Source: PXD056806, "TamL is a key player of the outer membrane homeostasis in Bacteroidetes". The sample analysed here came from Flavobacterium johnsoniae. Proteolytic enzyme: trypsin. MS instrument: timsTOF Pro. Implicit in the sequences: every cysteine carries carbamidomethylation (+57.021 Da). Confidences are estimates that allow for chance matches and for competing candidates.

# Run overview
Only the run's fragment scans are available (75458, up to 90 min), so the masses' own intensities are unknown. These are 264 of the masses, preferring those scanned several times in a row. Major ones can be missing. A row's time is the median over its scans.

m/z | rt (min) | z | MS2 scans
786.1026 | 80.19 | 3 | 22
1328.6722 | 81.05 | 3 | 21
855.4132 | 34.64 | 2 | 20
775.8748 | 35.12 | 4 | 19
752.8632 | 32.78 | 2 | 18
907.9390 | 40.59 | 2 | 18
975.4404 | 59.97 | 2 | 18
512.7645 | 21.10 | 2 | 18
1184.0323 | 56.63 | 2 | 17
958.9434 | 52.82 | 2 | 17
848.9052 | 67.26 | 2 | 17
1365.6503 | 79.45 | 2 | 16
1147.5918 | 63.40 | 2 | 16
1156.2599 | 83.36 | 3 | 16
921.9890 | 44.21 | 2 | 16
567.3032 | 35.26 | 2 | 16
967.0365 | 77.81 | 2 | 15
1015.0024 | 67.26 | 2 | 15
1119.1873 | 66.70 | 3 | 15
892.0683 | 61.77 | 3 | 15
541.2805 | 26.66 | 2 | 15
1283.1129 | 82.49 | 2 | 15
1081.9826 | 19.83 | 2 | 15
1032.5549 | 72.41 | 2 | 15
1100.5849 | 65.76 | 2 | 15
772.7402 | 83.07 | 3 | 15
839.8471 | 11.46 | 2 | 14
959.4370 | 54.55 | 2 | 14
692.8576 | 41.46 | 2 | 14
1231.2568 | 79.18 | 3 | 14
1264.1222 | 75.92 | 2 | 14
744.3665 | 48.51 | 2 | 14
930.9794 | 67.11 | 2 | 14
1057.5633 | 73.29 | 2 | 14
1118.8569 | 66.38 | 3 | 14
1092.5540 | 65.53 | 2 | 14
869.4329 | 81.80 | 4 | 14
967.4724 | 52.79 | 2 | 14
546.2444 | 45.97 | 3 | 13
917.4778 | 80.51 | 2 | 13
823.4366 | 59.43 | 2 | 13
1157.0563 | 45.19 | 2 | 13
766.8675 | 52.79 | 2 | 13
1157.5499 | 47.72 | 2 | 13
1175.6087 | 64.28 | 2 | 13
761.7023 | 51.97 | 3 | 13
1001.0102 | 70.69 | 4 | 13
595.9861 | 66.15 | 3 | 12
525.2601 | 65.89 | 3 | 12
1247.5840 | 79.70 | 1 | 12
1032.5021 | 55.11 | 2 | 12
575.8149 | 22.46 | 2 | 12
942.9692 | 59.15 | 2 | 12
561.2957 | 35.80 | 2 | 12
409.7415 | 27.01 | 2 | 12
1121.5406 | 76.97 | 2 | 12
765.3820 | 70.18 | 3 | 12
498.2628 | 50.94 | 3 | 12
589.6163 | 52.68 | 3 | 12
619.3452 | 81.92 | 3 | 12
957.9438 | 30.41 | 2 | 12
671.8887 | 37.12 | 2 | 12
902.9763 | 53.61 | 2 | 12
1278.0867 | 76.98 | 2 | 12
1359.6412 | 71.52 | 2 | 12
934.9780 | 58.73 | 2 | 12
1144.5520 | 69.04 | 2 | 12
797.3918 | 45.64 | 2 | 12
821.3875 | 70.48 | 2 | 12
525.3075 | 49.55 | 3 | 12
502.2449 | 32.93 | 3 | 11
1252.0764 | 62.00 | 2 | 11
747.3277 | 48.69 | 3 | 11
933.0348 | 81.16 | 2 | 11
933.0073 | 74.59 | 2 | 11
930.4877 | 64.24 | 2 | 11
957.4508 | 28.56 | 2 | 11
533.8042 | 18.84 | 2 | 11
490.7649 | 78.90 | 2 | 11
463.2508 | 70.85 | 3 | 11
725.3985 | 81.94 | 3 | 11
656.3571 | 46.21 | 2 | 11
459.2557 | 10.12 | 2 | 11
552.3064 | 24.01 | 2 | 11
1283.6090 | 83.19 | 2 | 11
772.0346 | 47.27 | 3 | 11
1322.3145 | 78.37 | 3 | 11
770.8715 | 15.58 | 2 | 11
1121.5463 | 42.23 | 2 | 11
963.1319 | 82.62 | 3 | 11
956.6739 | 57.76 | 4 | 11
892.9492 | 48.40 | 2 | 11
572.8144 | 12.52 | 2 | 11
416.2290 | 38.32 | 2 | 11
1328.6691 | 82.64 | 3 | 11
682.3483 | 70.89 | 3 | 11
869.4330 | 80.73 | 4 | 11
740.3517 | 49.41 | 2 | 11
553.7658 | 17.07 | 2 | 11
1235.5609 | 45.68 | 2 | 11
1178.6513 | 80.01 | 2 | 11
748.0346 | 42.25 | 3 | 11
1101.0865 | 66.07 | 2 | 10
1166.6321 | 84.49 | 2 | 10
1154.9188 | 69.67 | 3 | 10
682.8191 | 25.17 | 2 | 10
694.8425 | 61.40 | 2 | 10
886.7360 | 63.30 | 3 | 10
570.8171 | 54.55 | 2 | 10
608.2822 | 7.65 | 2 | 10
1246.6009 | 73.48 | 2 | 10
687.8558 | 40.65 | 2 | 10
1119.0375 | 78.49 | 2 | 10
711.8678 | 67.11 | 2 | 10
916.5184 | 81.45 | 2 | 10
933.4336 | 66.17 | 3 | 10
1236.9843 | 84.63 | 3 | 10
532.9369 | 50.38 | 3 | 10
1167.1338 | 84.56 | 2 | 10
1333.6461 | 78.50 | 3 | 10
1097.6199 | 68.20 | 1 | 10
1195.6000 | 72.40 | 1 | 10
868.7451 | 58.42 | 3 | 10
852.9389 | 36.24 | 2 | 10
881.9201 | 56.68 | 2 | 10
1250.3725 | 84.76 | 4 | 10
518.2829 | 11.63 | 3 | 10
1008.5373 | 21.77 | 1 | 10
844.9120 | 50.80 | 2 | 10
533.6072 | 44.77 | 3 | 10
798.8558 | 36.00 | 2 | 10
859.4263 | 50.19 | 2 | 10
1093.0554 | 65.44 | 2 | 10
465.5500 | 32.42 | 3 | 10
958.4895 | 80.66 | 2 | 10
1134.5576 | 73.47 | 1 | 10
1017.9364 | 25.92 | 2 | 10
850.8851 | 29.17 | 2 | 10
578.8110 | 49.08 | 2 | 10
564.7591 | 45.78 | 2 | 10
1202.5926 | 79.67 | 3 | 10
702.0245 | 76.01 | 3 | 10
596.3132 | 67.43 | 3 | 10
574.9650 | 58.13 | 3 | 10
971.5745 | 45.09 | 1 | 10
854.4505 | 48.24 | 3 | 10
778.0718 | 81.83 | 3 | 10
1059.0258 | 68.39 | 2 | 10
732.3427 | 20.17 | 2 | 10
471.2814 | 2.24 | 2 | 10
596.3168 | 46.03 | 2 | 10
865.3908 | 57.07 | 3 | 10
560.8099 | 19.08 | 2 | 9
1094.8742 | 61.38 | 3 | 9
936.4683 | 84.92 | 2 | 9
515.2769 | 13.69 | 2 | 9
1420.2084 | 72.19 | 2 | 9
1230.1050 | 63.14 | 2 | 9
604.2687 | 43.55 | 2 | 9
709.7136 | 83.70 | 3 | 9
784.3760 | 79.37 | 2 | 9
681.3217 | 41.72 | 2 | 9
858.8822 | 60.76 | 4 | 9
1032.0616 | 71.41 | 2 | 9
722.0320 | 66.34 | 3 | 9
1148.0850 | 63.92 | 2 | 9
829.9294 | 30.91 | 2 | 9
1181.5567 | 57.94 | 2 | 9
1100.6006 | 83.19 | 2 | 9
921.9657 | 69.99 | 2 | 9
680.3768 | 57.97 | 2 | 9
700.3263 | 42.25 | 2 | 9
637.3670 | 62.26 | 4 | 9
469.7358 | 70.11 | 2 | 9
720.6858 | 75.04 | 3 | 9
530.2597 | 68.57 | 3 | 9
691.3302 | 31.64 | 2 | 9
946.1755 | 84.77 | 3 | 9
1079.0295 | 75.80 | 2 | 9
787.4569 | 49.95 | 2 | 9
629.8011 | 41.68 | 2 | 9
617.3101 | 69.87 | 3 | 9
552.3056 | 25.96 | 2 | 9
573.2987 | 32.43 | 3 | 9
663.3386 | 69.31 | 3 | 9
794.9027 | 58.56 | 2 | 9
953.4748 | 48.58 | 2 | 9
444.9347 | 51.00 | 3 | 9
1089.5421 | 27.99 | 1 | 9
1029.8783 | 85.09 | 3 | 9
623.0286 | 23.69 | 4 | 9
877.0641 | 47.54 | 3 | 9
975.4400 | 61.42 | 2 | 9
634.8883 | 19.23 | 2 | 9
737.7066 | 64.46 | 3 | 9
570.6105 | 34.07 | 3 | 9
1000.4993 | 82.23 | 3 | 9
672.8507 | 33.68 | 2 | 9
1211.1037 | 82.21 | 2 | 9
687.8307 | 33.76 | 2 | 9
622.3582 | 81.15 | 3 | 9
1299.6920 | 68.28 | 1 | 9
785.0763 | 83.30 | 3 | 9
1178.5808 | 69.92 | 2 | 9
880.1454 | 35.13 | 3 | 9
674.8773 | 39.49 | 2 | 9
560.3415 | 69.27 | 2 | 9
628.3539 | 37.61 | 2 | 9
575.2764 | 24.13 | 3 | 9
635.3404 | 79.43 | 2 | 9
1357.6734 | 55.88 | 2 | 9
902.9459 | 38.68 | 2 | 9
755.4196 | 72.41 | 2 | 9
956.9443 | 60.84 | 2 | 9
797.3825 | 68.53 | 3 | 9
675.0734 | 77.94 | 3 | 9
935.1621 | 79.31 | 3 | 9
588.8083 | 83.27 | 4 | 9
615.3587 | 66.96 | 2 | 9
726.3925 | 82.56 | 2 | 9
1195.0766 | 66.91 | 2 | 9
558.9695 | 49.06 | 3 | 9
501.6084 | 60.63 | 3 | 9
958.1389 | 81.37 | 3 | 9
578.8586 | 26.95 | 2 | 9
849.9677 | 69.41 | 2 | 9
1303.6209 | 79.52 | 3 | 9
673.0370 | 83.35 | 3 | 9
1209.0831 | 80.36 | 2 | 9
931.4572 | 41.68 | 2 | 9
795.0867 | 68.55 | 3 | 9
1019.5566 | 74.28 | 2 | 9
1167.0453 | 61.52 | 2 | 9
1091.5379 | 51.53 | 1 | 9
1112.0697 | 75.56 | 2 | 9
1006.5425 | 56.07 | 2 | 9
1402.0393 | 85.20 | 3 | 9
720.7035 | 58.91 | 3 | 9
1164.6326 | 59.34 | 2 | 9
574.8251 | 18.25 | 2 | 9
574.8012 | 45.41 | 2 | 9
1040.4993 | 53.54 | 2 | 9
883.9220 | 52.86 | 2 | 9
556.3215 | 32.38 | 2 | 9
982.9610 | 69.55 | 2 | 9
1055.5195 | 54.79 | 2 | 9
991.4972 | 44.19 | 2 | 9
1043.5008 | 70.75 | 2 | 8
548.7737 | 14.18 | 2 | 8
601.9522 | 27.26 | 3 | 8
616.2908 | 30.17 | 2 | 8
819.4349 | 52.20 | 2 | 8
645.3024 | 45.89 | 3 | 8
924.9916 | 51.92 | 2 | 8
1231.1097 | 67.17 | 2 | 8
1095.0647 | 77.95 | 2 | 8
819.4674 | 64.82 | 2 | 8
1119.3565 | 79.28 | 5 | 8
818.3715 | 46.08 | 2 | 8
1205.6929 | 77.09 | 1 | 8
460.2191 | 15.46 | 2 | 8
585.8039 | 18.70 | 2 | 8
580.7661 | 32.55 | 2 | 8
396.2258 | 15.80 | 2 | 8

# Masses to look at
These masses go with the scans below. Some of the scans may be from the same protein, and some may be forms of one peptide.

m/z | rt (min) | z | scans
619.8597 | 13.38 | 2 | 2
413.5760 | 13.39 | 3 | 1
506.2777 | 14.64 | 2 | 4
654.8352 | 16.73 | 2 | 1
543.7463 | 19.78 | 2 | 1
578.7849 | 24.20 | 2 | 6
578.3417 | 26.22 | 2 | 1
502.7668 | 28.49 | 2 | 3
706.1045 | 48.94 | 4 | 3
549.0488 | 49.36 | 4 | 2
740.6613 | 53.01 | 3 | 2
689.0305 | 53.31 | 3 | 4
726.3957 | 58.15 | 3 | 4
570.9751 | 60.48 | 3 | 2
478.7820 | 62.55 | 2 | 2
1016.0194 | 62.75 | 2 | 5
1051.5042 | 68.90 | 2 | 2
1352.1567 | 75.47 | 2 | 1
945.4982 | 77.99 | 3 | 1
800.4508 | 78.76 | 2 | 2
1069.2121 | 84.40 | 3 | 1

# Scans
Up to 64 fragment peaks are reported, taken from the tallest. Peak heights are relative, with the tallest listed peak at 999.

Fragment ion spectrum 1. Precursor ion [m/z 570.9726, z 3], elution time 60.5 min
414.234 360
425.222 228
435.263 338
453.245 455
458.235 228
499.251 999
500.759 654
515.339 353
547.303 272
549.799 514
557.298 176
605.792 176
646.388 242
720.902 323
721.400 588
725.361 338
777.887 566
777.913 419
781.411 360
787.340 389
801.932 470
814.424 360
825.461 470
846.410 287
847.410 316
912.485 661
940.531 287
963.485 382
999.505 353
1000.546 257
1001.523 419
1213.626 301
Annotated peaks:
ion	m/z
y11^2+	549.799
y15^2+	777.913
b8-H2O	781.411
y8	825.461
y9	912.485
y10	999.505
y12	1213.626
Candidate peptides:
1. GVDLIDVSSGGLVSHQK: high, 90%

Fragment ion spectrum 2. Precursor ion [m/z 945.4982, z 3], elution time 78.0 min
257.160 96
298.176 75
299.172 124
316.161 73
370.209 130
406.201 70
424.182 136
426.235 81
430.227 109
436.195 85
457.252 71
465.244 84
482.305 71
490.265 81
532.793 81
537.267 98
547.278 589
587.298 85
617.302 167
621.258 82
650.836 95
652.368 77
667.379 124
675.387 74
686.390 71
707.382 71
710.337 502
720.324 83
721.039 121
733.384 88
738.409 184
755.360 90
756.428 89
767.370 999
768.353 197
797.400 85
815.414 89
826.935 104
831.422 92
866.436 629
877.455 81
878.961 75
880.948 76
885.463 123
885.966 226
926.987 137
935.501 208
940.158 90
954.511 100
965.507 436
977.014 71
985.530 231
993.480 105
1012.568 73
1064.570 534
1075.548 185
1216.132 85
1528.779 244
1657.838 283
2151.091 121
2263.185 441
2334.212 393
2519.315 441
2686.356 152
Annotated peaks:
ion	m/z
y2-H2O	257.160
b3-H2O	298.176
internal-INA	299.172
internal-INAA	370.209
b4	430.227
y4	490.265
y10^2+	532.793
y5	547.278
b13^2+	650.836
b7-H2O	667.379
b14^2+	707.382
y6	710.337
b8-H2O	738.409
b8	756.428
y7	767.370
y8	866.436
b17-NH3^2+	877.455
b9	885.463
b17^2+	885.966
b18-NH3^2+	926.987
b18^2+	935.501
y9	965.507
y10	1064.570
y20^2+	1075.548
b15	1528.779
b16	1657.838
y21	2263.185
y22	2334.212
y24	2519.315
Candidate peptides:
1. TTINAALAEDATKLDEIVVVGYGSQQK: very high, 99%

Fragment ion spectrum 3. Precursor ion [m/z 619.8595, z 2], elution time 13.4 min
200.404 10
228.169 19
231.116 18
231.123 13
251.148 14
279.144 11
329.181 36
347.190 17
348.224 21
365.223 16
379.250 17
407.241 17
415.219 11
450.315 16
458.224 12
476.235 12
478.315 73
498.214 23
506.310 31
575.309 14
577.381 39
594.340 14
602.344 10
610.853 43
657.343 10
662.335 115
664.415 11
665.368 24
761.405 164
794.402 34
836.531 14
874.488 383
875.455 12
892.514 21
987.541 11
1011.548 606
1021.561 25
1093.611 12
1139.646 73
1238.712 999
Annotated peaks:
ion	m/z
b2	228.169
internal-HL	251.148
y3-H2O	329.181
y3	347.190
b3	365.223
internal-VSVE	415.219
a4	450.315
y4-H2O	458.224
y4	476.235
b4	478.315
y5	575.309
b5	577.381
p-H2O^2+	610.853
y6	662.335
b6	664.415
y7	761.405
y8	874.488
b8	892.514
y9	1011.548
b9	1021.561
y10	1139.646
p	1238.712
Candidate peptides:
1. VKHLVSVEEAK: very high, 99%

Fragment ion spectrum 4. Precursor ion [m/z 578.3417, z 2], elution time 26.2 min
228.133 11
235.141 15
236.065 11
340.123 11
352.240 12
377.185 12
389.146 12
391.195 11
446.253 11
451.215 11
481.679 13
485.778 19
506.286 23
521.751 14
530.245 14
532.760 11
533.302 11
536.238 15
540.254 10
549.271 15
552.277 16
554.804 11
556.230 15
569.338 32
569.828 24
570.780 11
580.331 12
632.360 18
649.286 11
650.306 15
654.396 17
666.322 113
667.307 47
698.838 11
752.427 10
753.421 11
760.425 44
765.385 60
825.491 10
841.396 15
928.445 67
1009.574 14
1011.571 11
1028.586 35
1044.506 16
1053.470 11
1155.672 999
Annotated peaks:
ion	m/z
y9^2+	485.778
y5	533.302
p-H2O^2+	569.338
p-NH3^2+	569.828
y6	632.360
b7	752.427
y7	760.425
b10	1009.574
p	1155.672
Candidate peptides:
1. KGPLQVEVSAK: high, 90%

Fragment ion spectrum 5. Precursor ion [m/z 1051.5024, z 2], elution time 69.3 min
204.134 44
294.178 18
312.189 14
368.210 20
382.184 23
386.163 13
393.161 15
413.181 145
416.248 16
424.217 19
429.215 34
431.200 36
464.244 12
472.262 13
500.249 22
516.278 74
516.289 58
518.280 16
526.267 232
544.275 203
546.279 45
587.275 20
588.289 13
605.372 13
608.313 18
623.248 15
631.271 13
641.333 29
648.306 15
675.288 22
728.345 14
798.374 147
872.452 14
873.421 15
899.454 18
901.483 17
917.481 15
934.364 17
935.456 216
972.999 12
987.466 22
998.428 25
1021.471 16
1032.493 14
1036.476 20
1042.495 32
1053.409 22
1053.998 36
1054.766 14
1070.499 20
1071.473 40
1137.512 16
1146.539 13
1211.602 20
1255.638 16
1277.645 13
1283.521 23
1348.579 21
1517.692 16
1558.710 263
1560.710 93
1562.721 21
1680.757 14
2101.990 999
Annotated peaks:
ion	m/z
y2	204.134
internal-PTI-H2O	294.178
internal-PTI	312.189
b4-H2O	413.181
y4	424.217
b4	431.200
b5-H2O	526.267
b5	544.275
y5	587.275
b6	641.333
y8	798.374
b8-H2O	899.454
b8	917.481
y18^2+	935.456
b9	1032.493
p-H2O^2+	1042.495
y11	1070.499
y13	1348.579
y15	1558.710
p	2101.990
Candidate peptides:
1. MTPTIPLYDASNPGGYGYGK: very high, 99%

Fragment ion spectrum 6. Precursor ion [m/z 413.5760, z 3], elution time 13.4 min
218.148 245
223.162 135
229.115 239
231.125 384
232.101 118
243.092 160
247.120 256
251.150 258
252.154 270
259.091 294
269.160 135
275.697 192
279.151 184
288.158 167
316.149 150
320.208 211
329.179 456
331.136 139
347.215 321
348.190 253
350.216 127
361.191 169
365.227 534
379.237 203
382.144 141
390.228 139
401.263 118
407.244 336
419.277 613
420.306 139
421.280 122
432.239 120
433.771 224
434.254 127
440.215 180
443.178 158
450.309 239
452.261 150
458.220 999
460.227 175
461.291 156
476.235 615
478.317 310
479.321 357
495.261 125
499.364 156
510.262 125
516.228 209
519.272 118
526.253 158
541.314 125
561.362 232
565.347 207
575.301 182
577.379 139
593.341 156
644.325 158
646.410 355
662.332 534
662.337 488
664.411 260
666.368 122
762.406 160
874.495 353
The same neutral mass as scan 3, in a different charge state and at about the same time. Shared peaks include scan 3's b3, b4, b5, b6, y4, y5, y6 and y8.
Annotated peaks:
ion	m/z
y2	218.148
y5-H2O^2+	279.151
y5^2+	288.158
internal-SVE	316.149
y3-H2O	329.179
b3-H2O	347.215
internal-HLV	350.216
b3	365.227
y4-H2O	458.220
b4-NH3	461.291
y4	476.235
b4	478.317
y5	575.301
b5	577.379
y6-H2O	644.325
b6-H2O	646.410
y6	662.337
b6	664.411
y8	874.495
Candidate peptides:
1. VKHLVSVEEAK: very high, 99%

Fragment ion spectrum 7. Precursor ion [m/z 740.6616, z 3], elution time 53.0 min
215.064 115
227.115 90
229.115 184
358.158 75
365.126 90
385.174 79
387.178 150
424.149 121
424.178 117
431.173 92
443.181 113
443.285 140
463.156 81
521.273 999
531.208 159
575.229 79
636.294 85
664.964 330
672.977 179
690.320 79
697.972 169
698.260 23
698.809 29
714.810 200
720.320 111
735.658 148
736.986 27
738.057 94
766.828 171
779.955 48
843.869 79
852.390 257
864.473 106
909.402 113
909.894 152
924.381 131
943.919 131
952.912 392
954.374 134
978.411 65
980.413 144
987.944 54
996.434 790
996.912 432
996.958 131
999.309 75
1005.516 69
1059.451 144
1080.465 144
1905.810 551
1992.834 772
Annotated peaks:
ion	m/z
b2	229.115
b4-H2O	385.174
y4	521.273
b6	575.229
y5	636.294
y11-NH3^2+	714.810
y12^2+	766.828
y15^2+	909.402
y16-H2O^2+	943.919
y16^2+	952.912
b17^2+	980.413
y17^2+	996.434
y8	1080.465
Candidate peptides:
1. DISSDGISEVHCHFDPYNK: very high, 99%

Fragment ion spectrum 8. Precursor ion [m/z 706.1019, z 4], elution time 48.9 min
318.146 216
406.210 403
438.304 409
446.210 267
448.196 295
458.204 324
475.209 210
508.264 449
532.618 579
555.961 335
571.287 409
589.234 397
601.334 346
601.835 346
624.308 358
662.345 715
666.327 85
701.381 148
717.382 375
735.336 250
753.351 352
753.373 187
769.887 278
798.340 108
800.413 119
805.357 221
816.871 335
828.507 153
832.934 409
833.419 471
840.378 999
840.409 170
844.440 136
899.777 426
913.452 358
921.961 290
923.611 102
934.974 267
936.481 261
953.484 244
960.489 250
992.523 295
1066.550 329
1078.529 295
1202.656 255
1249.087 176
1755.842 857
Annotated peaks:
ion	m/z
y4	406.210
b4	438.304
b15^3+	532.618
b11^2+	601.334
b11^2+ isotope	601.835
y6	666.327
b13-H2O^2+	717.382
y7-H2O	735.336
y7	753.351
b14^2+	769.887
y8	840.378
b17^2+	934.974
y9	953.484
y10	1066.550
b20^2+	1078.529
y23^2+	1249.087
b16	1755.842
Candidate peptides:
1. KPVLKPGENHTYSSGCLLSSPYGAMK: high, 90%

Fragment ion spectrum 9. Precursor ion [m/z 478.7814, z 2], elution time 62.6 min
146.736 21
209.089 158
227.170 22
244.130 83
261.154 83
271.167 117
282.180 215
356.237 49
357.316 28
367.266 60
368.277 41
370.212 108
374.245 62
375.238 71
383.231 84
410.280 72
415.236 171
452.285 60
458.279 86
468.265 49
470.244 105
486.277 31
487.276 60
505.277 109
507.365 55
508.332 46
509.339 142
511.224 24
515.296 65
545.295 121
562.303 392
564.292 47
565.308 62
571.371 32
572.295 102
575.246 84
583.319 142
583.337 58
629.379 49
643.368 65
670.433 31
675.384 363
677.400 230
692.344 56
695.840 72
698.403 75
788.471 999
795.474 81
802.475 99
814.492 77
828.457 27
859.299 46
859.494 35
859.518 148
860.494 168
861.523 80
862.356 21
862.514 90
Annotated peaks:
ion	m/z
y2-NH3	244.130
y2	261.154
b3	282.180
y3	374.245
internal-ILGM	415.236
b5	452.285
y4	505.277
y5	562.303
b6-H2O	565.308
b6	583.319
y6	675.384
y7	788.471
y8	859.518
Candidate peptides:
1. PAILGMINK: very high, 99%

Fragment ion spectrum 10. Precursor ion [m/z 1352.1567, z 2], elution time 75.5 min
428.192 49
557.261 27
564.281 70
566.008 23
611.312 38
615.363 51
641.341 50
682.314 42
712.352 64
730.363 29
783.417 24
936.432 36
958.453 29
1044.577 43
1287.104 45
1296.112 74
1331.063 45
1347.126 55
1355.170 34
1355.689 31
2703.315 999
Annotated peaks:
ion	m/z
y5	615.363
b7-H2O	712.352
b7	730.363
b9	958.453
y9	1044.577
Candidate peptides:
1. VMQTAQAEVSNQQIMMNALAQQLR: low, 60%

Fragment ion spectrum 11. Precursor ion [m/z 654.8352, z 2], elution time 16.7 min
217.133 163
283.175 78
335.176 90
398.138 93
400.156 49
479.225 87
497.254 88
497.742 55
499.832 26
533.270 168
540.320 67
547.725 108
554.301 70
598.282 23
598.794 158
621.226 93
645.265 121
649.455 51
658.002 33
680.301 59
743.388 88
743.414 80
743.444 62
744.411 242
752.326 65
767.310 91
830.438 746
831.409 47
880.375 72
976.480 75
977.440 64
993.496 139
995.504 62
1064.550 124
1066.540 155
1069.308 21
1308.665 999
Annotated peaks:
ion	m/z
a2	217.133
internal-PGK	283.175
b4	479.225
y9^2+	497.254
y5-H2O	540.320
y11^2+	598.282
b6	680.301
y7	743.414
y8	830.438
b8	880.375
y9-NH3	976.480
b9	977.440
y9	993.496
y10	1064.550
p	1308.665
Candidate peptides:
1. LMAYSNAEPGKK: very high, 99%

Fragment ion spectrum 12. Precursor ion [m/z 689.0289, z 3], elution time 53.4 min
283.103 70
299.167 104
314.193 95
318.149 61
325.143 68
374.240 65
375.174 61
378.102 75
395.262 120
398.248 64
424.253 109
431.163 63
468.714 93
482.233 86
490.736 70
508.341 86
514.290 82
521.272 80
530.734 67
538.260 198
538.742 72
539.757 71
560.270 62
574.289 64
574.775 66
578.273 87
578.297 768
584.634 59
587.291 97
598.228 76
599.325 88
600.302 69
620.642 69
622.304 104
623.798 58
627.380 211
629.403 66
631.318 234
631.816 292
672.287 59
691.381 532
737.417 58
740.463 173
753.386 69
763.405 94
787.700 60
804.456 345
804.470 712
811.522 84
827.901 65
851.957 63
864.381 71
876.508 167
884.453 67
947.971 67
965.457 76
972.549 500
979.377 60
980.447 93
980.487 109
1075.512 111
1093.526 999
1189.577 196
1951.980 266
Annotated peaks:
ion	m/z
b3	299.167
internal-LGM[Oxidation]	318.149
y3	374.240
internal-PAIL	395.262
y4	521.272
b10-H2O^2+	538.260
y5	578.297
b11-NH3^2+	587.291
b12-H2O^2+	622.304
y6-CH4SO	627.380
b12^2+	631.318
b12^2+ isotope	631.816
y6	691.381
y7-CH4SO	740.463
b7	763.405
y7	804.470
y17^2+	947.971
y9	972.549
b10-H2O	1075.512
b10	1093.526
y18	1951.980
Candidate peptides:
1. LGQVVEHESNPAILGM[Oxidation]INK: very high, 99%

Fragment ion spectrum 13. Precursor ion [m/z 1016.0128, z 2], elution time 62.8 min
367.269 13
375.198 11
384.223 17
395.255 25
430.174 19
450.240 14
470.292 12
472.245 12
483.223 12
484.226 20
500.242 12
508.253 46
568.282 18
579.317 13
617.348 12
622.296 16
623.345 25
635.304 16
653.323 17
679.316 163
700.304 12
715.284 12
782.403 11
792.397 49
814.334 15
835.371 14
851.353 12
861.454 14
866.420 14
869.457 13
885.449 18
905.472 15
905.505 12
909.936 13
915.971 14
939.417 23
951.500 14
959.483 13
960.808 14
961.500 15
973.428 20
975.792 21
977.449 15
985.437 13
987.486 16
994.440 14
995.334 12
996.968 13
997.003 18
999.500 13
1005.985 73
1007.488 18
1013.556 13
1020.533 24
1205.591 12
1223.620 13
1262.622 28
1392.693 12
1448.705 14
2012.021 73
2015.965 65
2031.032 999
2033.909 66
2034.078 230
Annotated peaks:
ion	m/z
b4-H2O	395.255
b5	470.292
y4	508.253
y5	622.296
b7-H2O	623.345
y6	679.316
y7	792.397
y16^2+	866.420
y8	905.472
y17^2+	909.936
y18^2+	959.483
p-NH3^2+	1007.488
y11	1262.622
b14-NH3	1392.693
Candidate peptides:
1. LVSLGNGQNENIIGNTMTR: very high, 99%

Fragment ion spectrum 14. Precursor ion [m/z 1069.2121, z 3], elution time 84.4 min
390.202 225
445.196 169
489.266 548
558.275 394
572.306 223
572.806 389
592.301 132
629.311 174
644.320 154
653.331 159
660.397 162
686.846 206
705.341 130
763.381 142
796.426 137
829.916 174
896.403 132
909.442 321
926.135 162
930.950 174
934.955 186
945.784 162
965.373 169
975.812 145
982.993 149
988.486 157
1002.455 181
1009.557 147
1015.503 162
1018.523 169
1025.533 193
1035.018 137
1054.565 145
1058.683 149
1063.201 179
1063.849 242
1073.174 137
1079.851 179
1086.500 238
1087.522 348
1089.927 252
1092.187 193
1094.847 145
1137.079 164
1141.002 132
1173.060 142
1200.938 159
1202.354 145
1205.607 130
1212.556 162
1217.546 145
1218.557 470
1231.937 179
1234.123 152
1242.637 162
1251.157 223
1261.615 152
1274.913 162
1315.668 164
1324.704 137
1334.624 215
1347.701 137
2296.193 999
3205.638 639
Annotated peaks:
ion	m/z
y3	390.202
b4	445.196
y4	489.266
b5	558.275
y11^2+	572.306
y11^2+ isotope	572.806
y6-NH3	644.320
b6	705.341
b8	909.442
b9-H2O	988.486
y21-NH3^2+	1035.018
p-NH3^3+	1063.201
y26-NH3^2+	1315.668
y23	2296.193
Candidate peptides:
1. TEDVLFGFPILLTTGNDGGNPISNAATVENK isolated at M+1: low, 55%

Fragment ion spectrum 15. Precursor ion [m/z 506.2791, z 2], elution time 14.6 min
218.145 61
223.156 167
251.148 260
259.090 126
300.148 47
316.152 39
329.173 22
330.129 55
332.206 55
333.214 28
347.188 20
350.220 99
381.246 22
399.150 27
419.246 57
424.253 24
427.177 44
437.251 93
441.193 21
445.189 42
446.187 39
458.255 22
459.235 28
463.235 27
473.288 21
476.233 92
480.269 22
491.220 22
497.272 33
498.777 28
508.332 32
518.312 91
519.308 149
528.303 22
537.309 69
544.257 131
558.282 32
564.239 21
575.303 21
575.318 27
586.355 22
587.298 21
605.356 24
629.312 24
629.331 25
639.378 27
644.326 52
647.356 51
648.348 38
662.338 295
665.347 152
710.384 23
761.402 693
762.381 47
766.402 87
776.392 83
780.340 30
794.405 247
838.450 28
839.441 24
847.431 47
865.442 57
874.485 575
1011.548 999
Compared with scan 3, the neutral mass is about 227.16 Da lighter. Shared peaks include scan 3's y3, y4, y5, y6, y7 and y8. Moved by the same mass: that scan's b4 to 251.148 (b2 here), b5 to 350.220 (b3 here), b6 to 437.251 (b4 here), b9 to 794.405 (b7 here).
Annotated peaks:
ion	m/z
a2	223.156
b2	251.148
internal-EE	259.090
internal-SVE	316.152
internal-EEA	330.129
b3-H2O	332.206
y3	347.188
b3	350.220
b4-H2O	419.246
b4	437.251
internal-SVEE	445.189
y4	476.233
p-H2O^2+	497.272
b5-H2O	518.312
y5-NH3	558.282
y5	575.303
y6-H2O	644.326
b6-H2O	647.356
y6	662.338
y7	761.402
b7-H2O	776.392
b7	794.405
b8-H2O	847.431
b8	865.442
y8	874.485
p	1011.548
Candidate peptides:
1. HLVSVEEAK: very high, 99%

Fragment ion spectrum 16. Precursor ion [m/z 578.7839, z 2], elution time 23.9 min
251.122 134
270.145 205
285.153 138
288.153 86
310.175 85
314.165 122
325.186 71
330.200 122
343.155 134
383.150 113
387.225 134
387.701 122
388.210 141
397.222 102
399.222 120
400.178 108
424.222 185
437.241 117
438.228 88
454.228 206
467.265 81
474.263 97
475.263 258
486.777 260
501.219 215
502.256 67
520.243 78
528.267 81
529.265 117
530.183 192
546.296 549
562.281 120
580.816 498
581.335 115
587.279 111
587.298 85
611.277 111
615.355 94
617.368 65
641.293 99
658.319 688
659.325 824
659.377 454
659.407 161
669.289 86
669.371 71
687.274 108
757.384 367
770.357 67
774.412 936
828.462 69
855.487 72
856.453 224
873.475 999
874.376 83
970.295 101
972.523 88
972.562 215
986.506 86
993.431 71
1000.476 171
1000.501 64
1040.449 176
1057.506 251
Annotated peaks:
ion	m/z
internal-NVA	285.153
y2	310.175
b4-NH3	383.150
b4	400.178
y3	424.222
y9-H2O^2+	520.243
y4	587.279
y5-NH3	641.293
y5	658.319
y6	757.384
b9-NH3	993.431
y8	1000.476
y9-NH3	1040.449
y9	1057.506
Candidate peptides:
1. VGENVAYNYK: very high, 99%

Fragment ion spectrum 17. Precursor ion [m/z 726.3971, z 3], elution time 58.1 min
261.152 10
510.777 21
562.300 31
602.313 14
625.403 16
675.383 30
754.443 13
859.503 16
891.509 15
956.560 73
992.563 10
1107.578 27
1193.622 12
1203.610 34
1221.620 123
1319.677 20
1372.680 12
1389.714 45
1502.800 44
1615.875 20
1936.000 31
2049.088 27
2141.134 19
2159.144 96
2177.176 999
Against scan 9, this peptide measures about 1220.62 Da heavier. The peaks in common include that scan's y2, y5, y6 and y8. Moved by the same mass: that scan's b3 to 1502.800 (b14 here).
Annotated peaks:
ion	m/z
y2	261.152
b9^2+	510.777
y5	562.300
b11-H2O^2+	602.313
b6	625.403
y6	675.383
b7	754.443
y8	859.503
b8	891.509
y9	956.560
b10	1107.578
a11	1193.622
b11-H2O	1203.610
b11	1221.620
b13-NH3	1372.680
b13	1389.714
b14	1502.800
b15	1615.875
y18	1936.000
y19	2049.088
p	2177.176
Candidate peptides:
1. KLGQVVEHESNPAILGMINK: very high, 99%

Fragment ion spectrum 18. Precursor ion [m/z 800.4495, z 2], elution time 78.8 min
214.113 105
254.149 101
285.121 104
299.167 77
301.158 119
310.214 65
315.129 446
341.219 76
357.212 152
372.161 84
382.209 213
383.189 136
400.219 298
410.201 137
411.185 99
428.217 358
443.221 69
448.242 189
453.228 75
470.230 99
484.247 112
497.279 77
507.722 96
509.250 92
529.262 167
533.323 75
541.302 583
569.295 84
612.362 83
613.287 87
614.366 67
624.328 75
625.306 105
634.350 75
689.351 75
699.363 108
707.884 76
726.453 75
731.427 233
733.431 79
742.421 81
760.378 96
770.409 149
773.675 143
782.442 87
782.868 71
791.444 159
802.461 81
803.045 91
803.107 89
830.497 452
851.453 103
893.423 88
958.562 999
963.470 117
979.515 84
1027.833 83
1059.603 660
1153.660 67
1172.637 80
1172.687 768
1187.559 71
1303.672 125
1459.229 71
Annotated peaks:
ion	m/z
b3	315.129
internal-NIL	341.219
a4	400.219
b4-H2O	410.201
b4-NH3	411.185
b4	428.217
y4	448.242
b5	541.302
b6-H2O	624.328
b7	699.363
y7	731.427
b8	770.409
p-H2O^2+	791.444
y8	830.497
b9-H2O	851.453
y10	958.562
y11	1059.603
y12	1172.687
Candidate peptides:
1. EANILTGAVGLITEAK: very high, 99%

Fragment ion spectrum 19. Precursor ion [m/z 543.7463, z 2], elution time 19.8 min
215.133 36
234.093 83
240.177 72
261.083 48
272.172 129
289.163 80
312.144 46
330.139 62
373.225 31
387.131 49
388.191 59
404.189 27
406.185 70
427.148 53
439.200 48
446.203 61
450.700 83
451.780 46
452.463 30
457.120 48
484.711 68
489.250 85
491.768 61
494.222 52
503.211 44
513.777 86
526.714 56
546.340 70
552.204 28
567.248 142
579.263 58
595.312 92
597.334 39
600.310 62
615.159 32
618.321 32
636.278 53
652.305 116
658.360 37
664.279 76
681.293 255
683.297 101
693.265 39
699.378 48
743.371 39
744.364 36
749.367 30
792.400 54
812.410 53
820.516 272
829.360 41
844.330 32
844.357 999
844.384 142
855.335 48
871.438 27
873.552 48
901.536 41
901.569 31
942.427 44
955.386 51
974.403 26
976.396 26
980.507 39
Annotated peaks:
ion	m/z
y2	289.163
b3-H2O	388.191
y3	404.189
b4-NH3	503.211
y4	567.248
y5-NH3	664.279
y5	681.293
b5	683.297
y6	844.357
y7-H2O	955.386
Candidate peptides:
1. LEYNYDNR: very high, 99%

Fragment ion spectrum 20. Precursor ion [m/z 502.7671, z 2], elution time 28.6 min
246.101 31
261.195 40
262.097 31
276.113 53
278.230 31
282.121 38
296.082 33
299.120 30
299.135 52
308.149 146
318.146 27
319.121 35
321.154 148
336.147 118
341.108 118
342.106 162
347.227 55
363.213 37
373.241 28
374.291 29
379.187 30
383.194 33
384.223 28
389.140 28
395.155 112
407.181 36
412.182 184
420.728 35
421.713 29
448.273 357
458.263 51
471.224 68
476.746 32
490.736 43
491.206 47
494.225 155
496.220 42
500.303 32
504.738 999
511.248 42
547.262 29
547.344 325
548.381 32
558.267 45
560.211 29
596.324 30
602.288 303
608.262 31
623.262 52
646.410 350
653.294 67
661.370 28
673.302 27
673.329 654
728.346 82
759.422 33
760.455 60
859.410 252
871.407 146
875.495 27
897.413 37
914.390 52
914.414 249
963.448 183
Annotated peaks: -
Candidate peptides: unidentified

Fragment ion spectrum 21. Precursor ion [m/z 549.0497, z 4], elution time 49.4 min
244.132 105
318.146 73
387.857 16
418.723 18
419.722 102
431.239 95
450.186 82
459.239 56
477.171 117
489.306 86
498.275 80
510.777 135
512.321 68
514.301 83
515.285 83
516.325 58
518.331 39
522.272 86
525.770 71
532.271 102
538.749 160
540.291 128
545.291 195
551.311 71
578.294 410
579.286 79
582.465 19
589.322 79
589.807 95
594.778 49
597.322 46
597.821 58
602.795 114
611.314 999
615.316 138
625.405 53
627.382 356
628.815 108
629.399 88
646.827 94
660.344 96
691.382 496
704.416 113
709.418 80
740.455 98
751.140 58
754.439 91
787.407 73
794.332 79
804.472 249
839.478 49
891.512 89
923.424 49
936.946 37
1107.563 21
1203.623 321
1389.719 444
Relative to scan 17, the neutral mass is about 16.00 Da heavier. Recurring here: that scan's b6, b7, b8, b9^2+, b10 and b13. Shifted by that mass: scan 17's y5 to 578.294, y6 to 691.382.
Annotated peaks:
ion	m/z
y2-NH3	244.132
internal-LGM[Oxidation]	318.146
b9^2+	510.777
y5-CH4SO	514.301
b10-H2O^2+	545.291
y5	578.294
b11-NH3^2+	602.795
b11^2+	611.314
b6	625.405
y6-CH4SO	627.382
y6	691.382
b7	754.439
y7	804.472
b8	891.512
b10	1107.563
b11-H2O	1203.623
b13	1389.719
Candidate peptides:
1. KLGQVVEHESNPAILGM[Oxidation]INK: high, 90%

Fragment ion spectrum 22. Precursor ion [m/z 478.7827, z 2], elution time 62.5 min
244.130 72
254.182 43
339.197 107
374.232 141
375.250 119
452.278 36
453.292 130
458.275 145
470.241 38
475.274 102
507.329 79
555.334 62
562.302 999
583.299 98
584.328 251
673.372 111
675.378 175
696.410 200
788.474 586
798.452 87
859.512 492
Same precursor as scan 9 and at about the same time. Recurring here: that scan's b5, y5, y6, y7 and y8.
Annotated peaks:
ion	m/z
y2-NH3	244.130
a3	254.182
y3	374.232
b5	452.278
y5	562.302
y6	675.378
b7	696.410
y7	788.474
y8	859.512
Candidate peptides:
1. PAILGMINK: very high, 99%

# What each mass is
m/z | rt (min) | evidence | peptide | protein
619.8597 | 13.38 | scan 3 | VKHLVSVEEAK | rpmD
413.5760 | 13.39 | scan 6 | VKHLVSVEEAK | rpmD
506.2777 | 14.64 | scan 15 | HLVSVEEAK | rpmD
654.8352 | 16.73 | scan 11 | LMAYSNAEPGKK | Membrane fusion protein, cobalt-zinc-cadmium efflux system (A0A1M6Y228)
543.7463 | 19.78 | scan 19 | LEYNYDNR | SusC-like TonB-dependent receptor (A5FIC3)
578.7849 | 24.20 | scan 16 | VGENVAYNYK | Uncharacterized conserved protein YkwD, contains CAP (CSP/antigen 5/PR1) domain (A0A1M6XVB7)
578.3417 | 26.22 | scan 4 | KGPLQVEVSAK | SusC-like TonB-dependent receptor (A5FIC3)
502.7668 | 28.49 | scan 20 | no label | -
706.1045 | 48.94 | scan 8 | KPVLKPGENHTYSSGCLLSSPYGAMK | ApaG protein (A0A1J7BTL1)
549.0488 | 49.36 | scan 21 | KLGQVVEHESNPAILGM[Oxidation]INK | rpmD
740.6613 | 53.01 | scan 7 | DISSDGISEVHCHFDPYNK | Membrane fusion protein, cobalt-zinc-cadmium efflux system (A0A1M6Y228)
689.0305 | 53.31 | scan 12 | LGQVVEHESNPAILGM[Oxidation]INK | rpmD
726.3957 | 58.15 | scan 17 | KLGQVVEHESNPAILGMINK | rpmD
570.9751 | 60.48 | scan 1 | GVDLIDVSSGGLVSHQK | NADH:flavin oxidoreductase/NADH oxidase (A5FKS1)
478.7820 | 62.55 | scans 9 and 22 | PAILGMINK | rpmD
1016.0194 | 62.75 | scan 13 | LVSLGNGQNENIIGNTMTR | SusC-like TonB-dependent receptor (A5FIC3)
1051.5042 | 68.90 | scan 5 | MTPTIPLYDASNPGGYGYGK | SusC-like TonB-dependent receptor (A5FIC3)
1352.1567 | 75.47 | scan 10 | VMQTAQAEVSNQQIMMNALAQQLR (uncertain) | Membrane fusion protein, cobalt-zinc-cadmium efflux system (A0A1M6Y228), if the peptide is right
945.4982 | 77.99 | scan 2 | TTINAALAEDATKLDEIVVVGYGSQQK | SusC-like TonB-dependent receptor (A5FIC3)
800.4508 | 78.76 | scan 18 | EANILTGAVGLITEAK | NADH:flavin oxidoreductase/NADH oxidase (A5FKS1)
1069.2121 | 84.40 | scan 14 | TEDVLFGFPILLTTGNDGGNPISNAATVENK isolated at M+1 (uncertain) | SusC-like TonB-dependent receptor (A5FIC3), if the peptide is right

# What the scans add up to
- Scans 1 and 18: 2 peptides of NADH:flavin oxidoreductase/NADH oxidase (Fjoh_1165, A5FKS1). These scans cover residues 258-274 and 292-307 of its 356 residues.
- Scans 2, 4, 5, 13 and 19: 5 peptides of SusC-like TonB-dependent receptor (Fjoh_2020, A5FIC3). These scans cover residues 96-122, 236-246, 376-395, 558-565 and 755-773 of its 1005 residues. Scan 14 may belong here too.
- Scans 3, 6, 9, 12, 15, 17, 21 and 22: 5 peptides of Large ribosomal subunit protein uL30 (rpmD, A5FN03). These scans cover residues 30-60 of its 60 residues.
- Scans 7 and 11: 2 peptides of Membrane fusion protein, cobalt-zinc-cadmium efflux system (SAMN05444388_1254, A0A1M6Y228). These scans cover residues 257-268 and 279-297 of its 389 residues. Scan 10 may belong here too.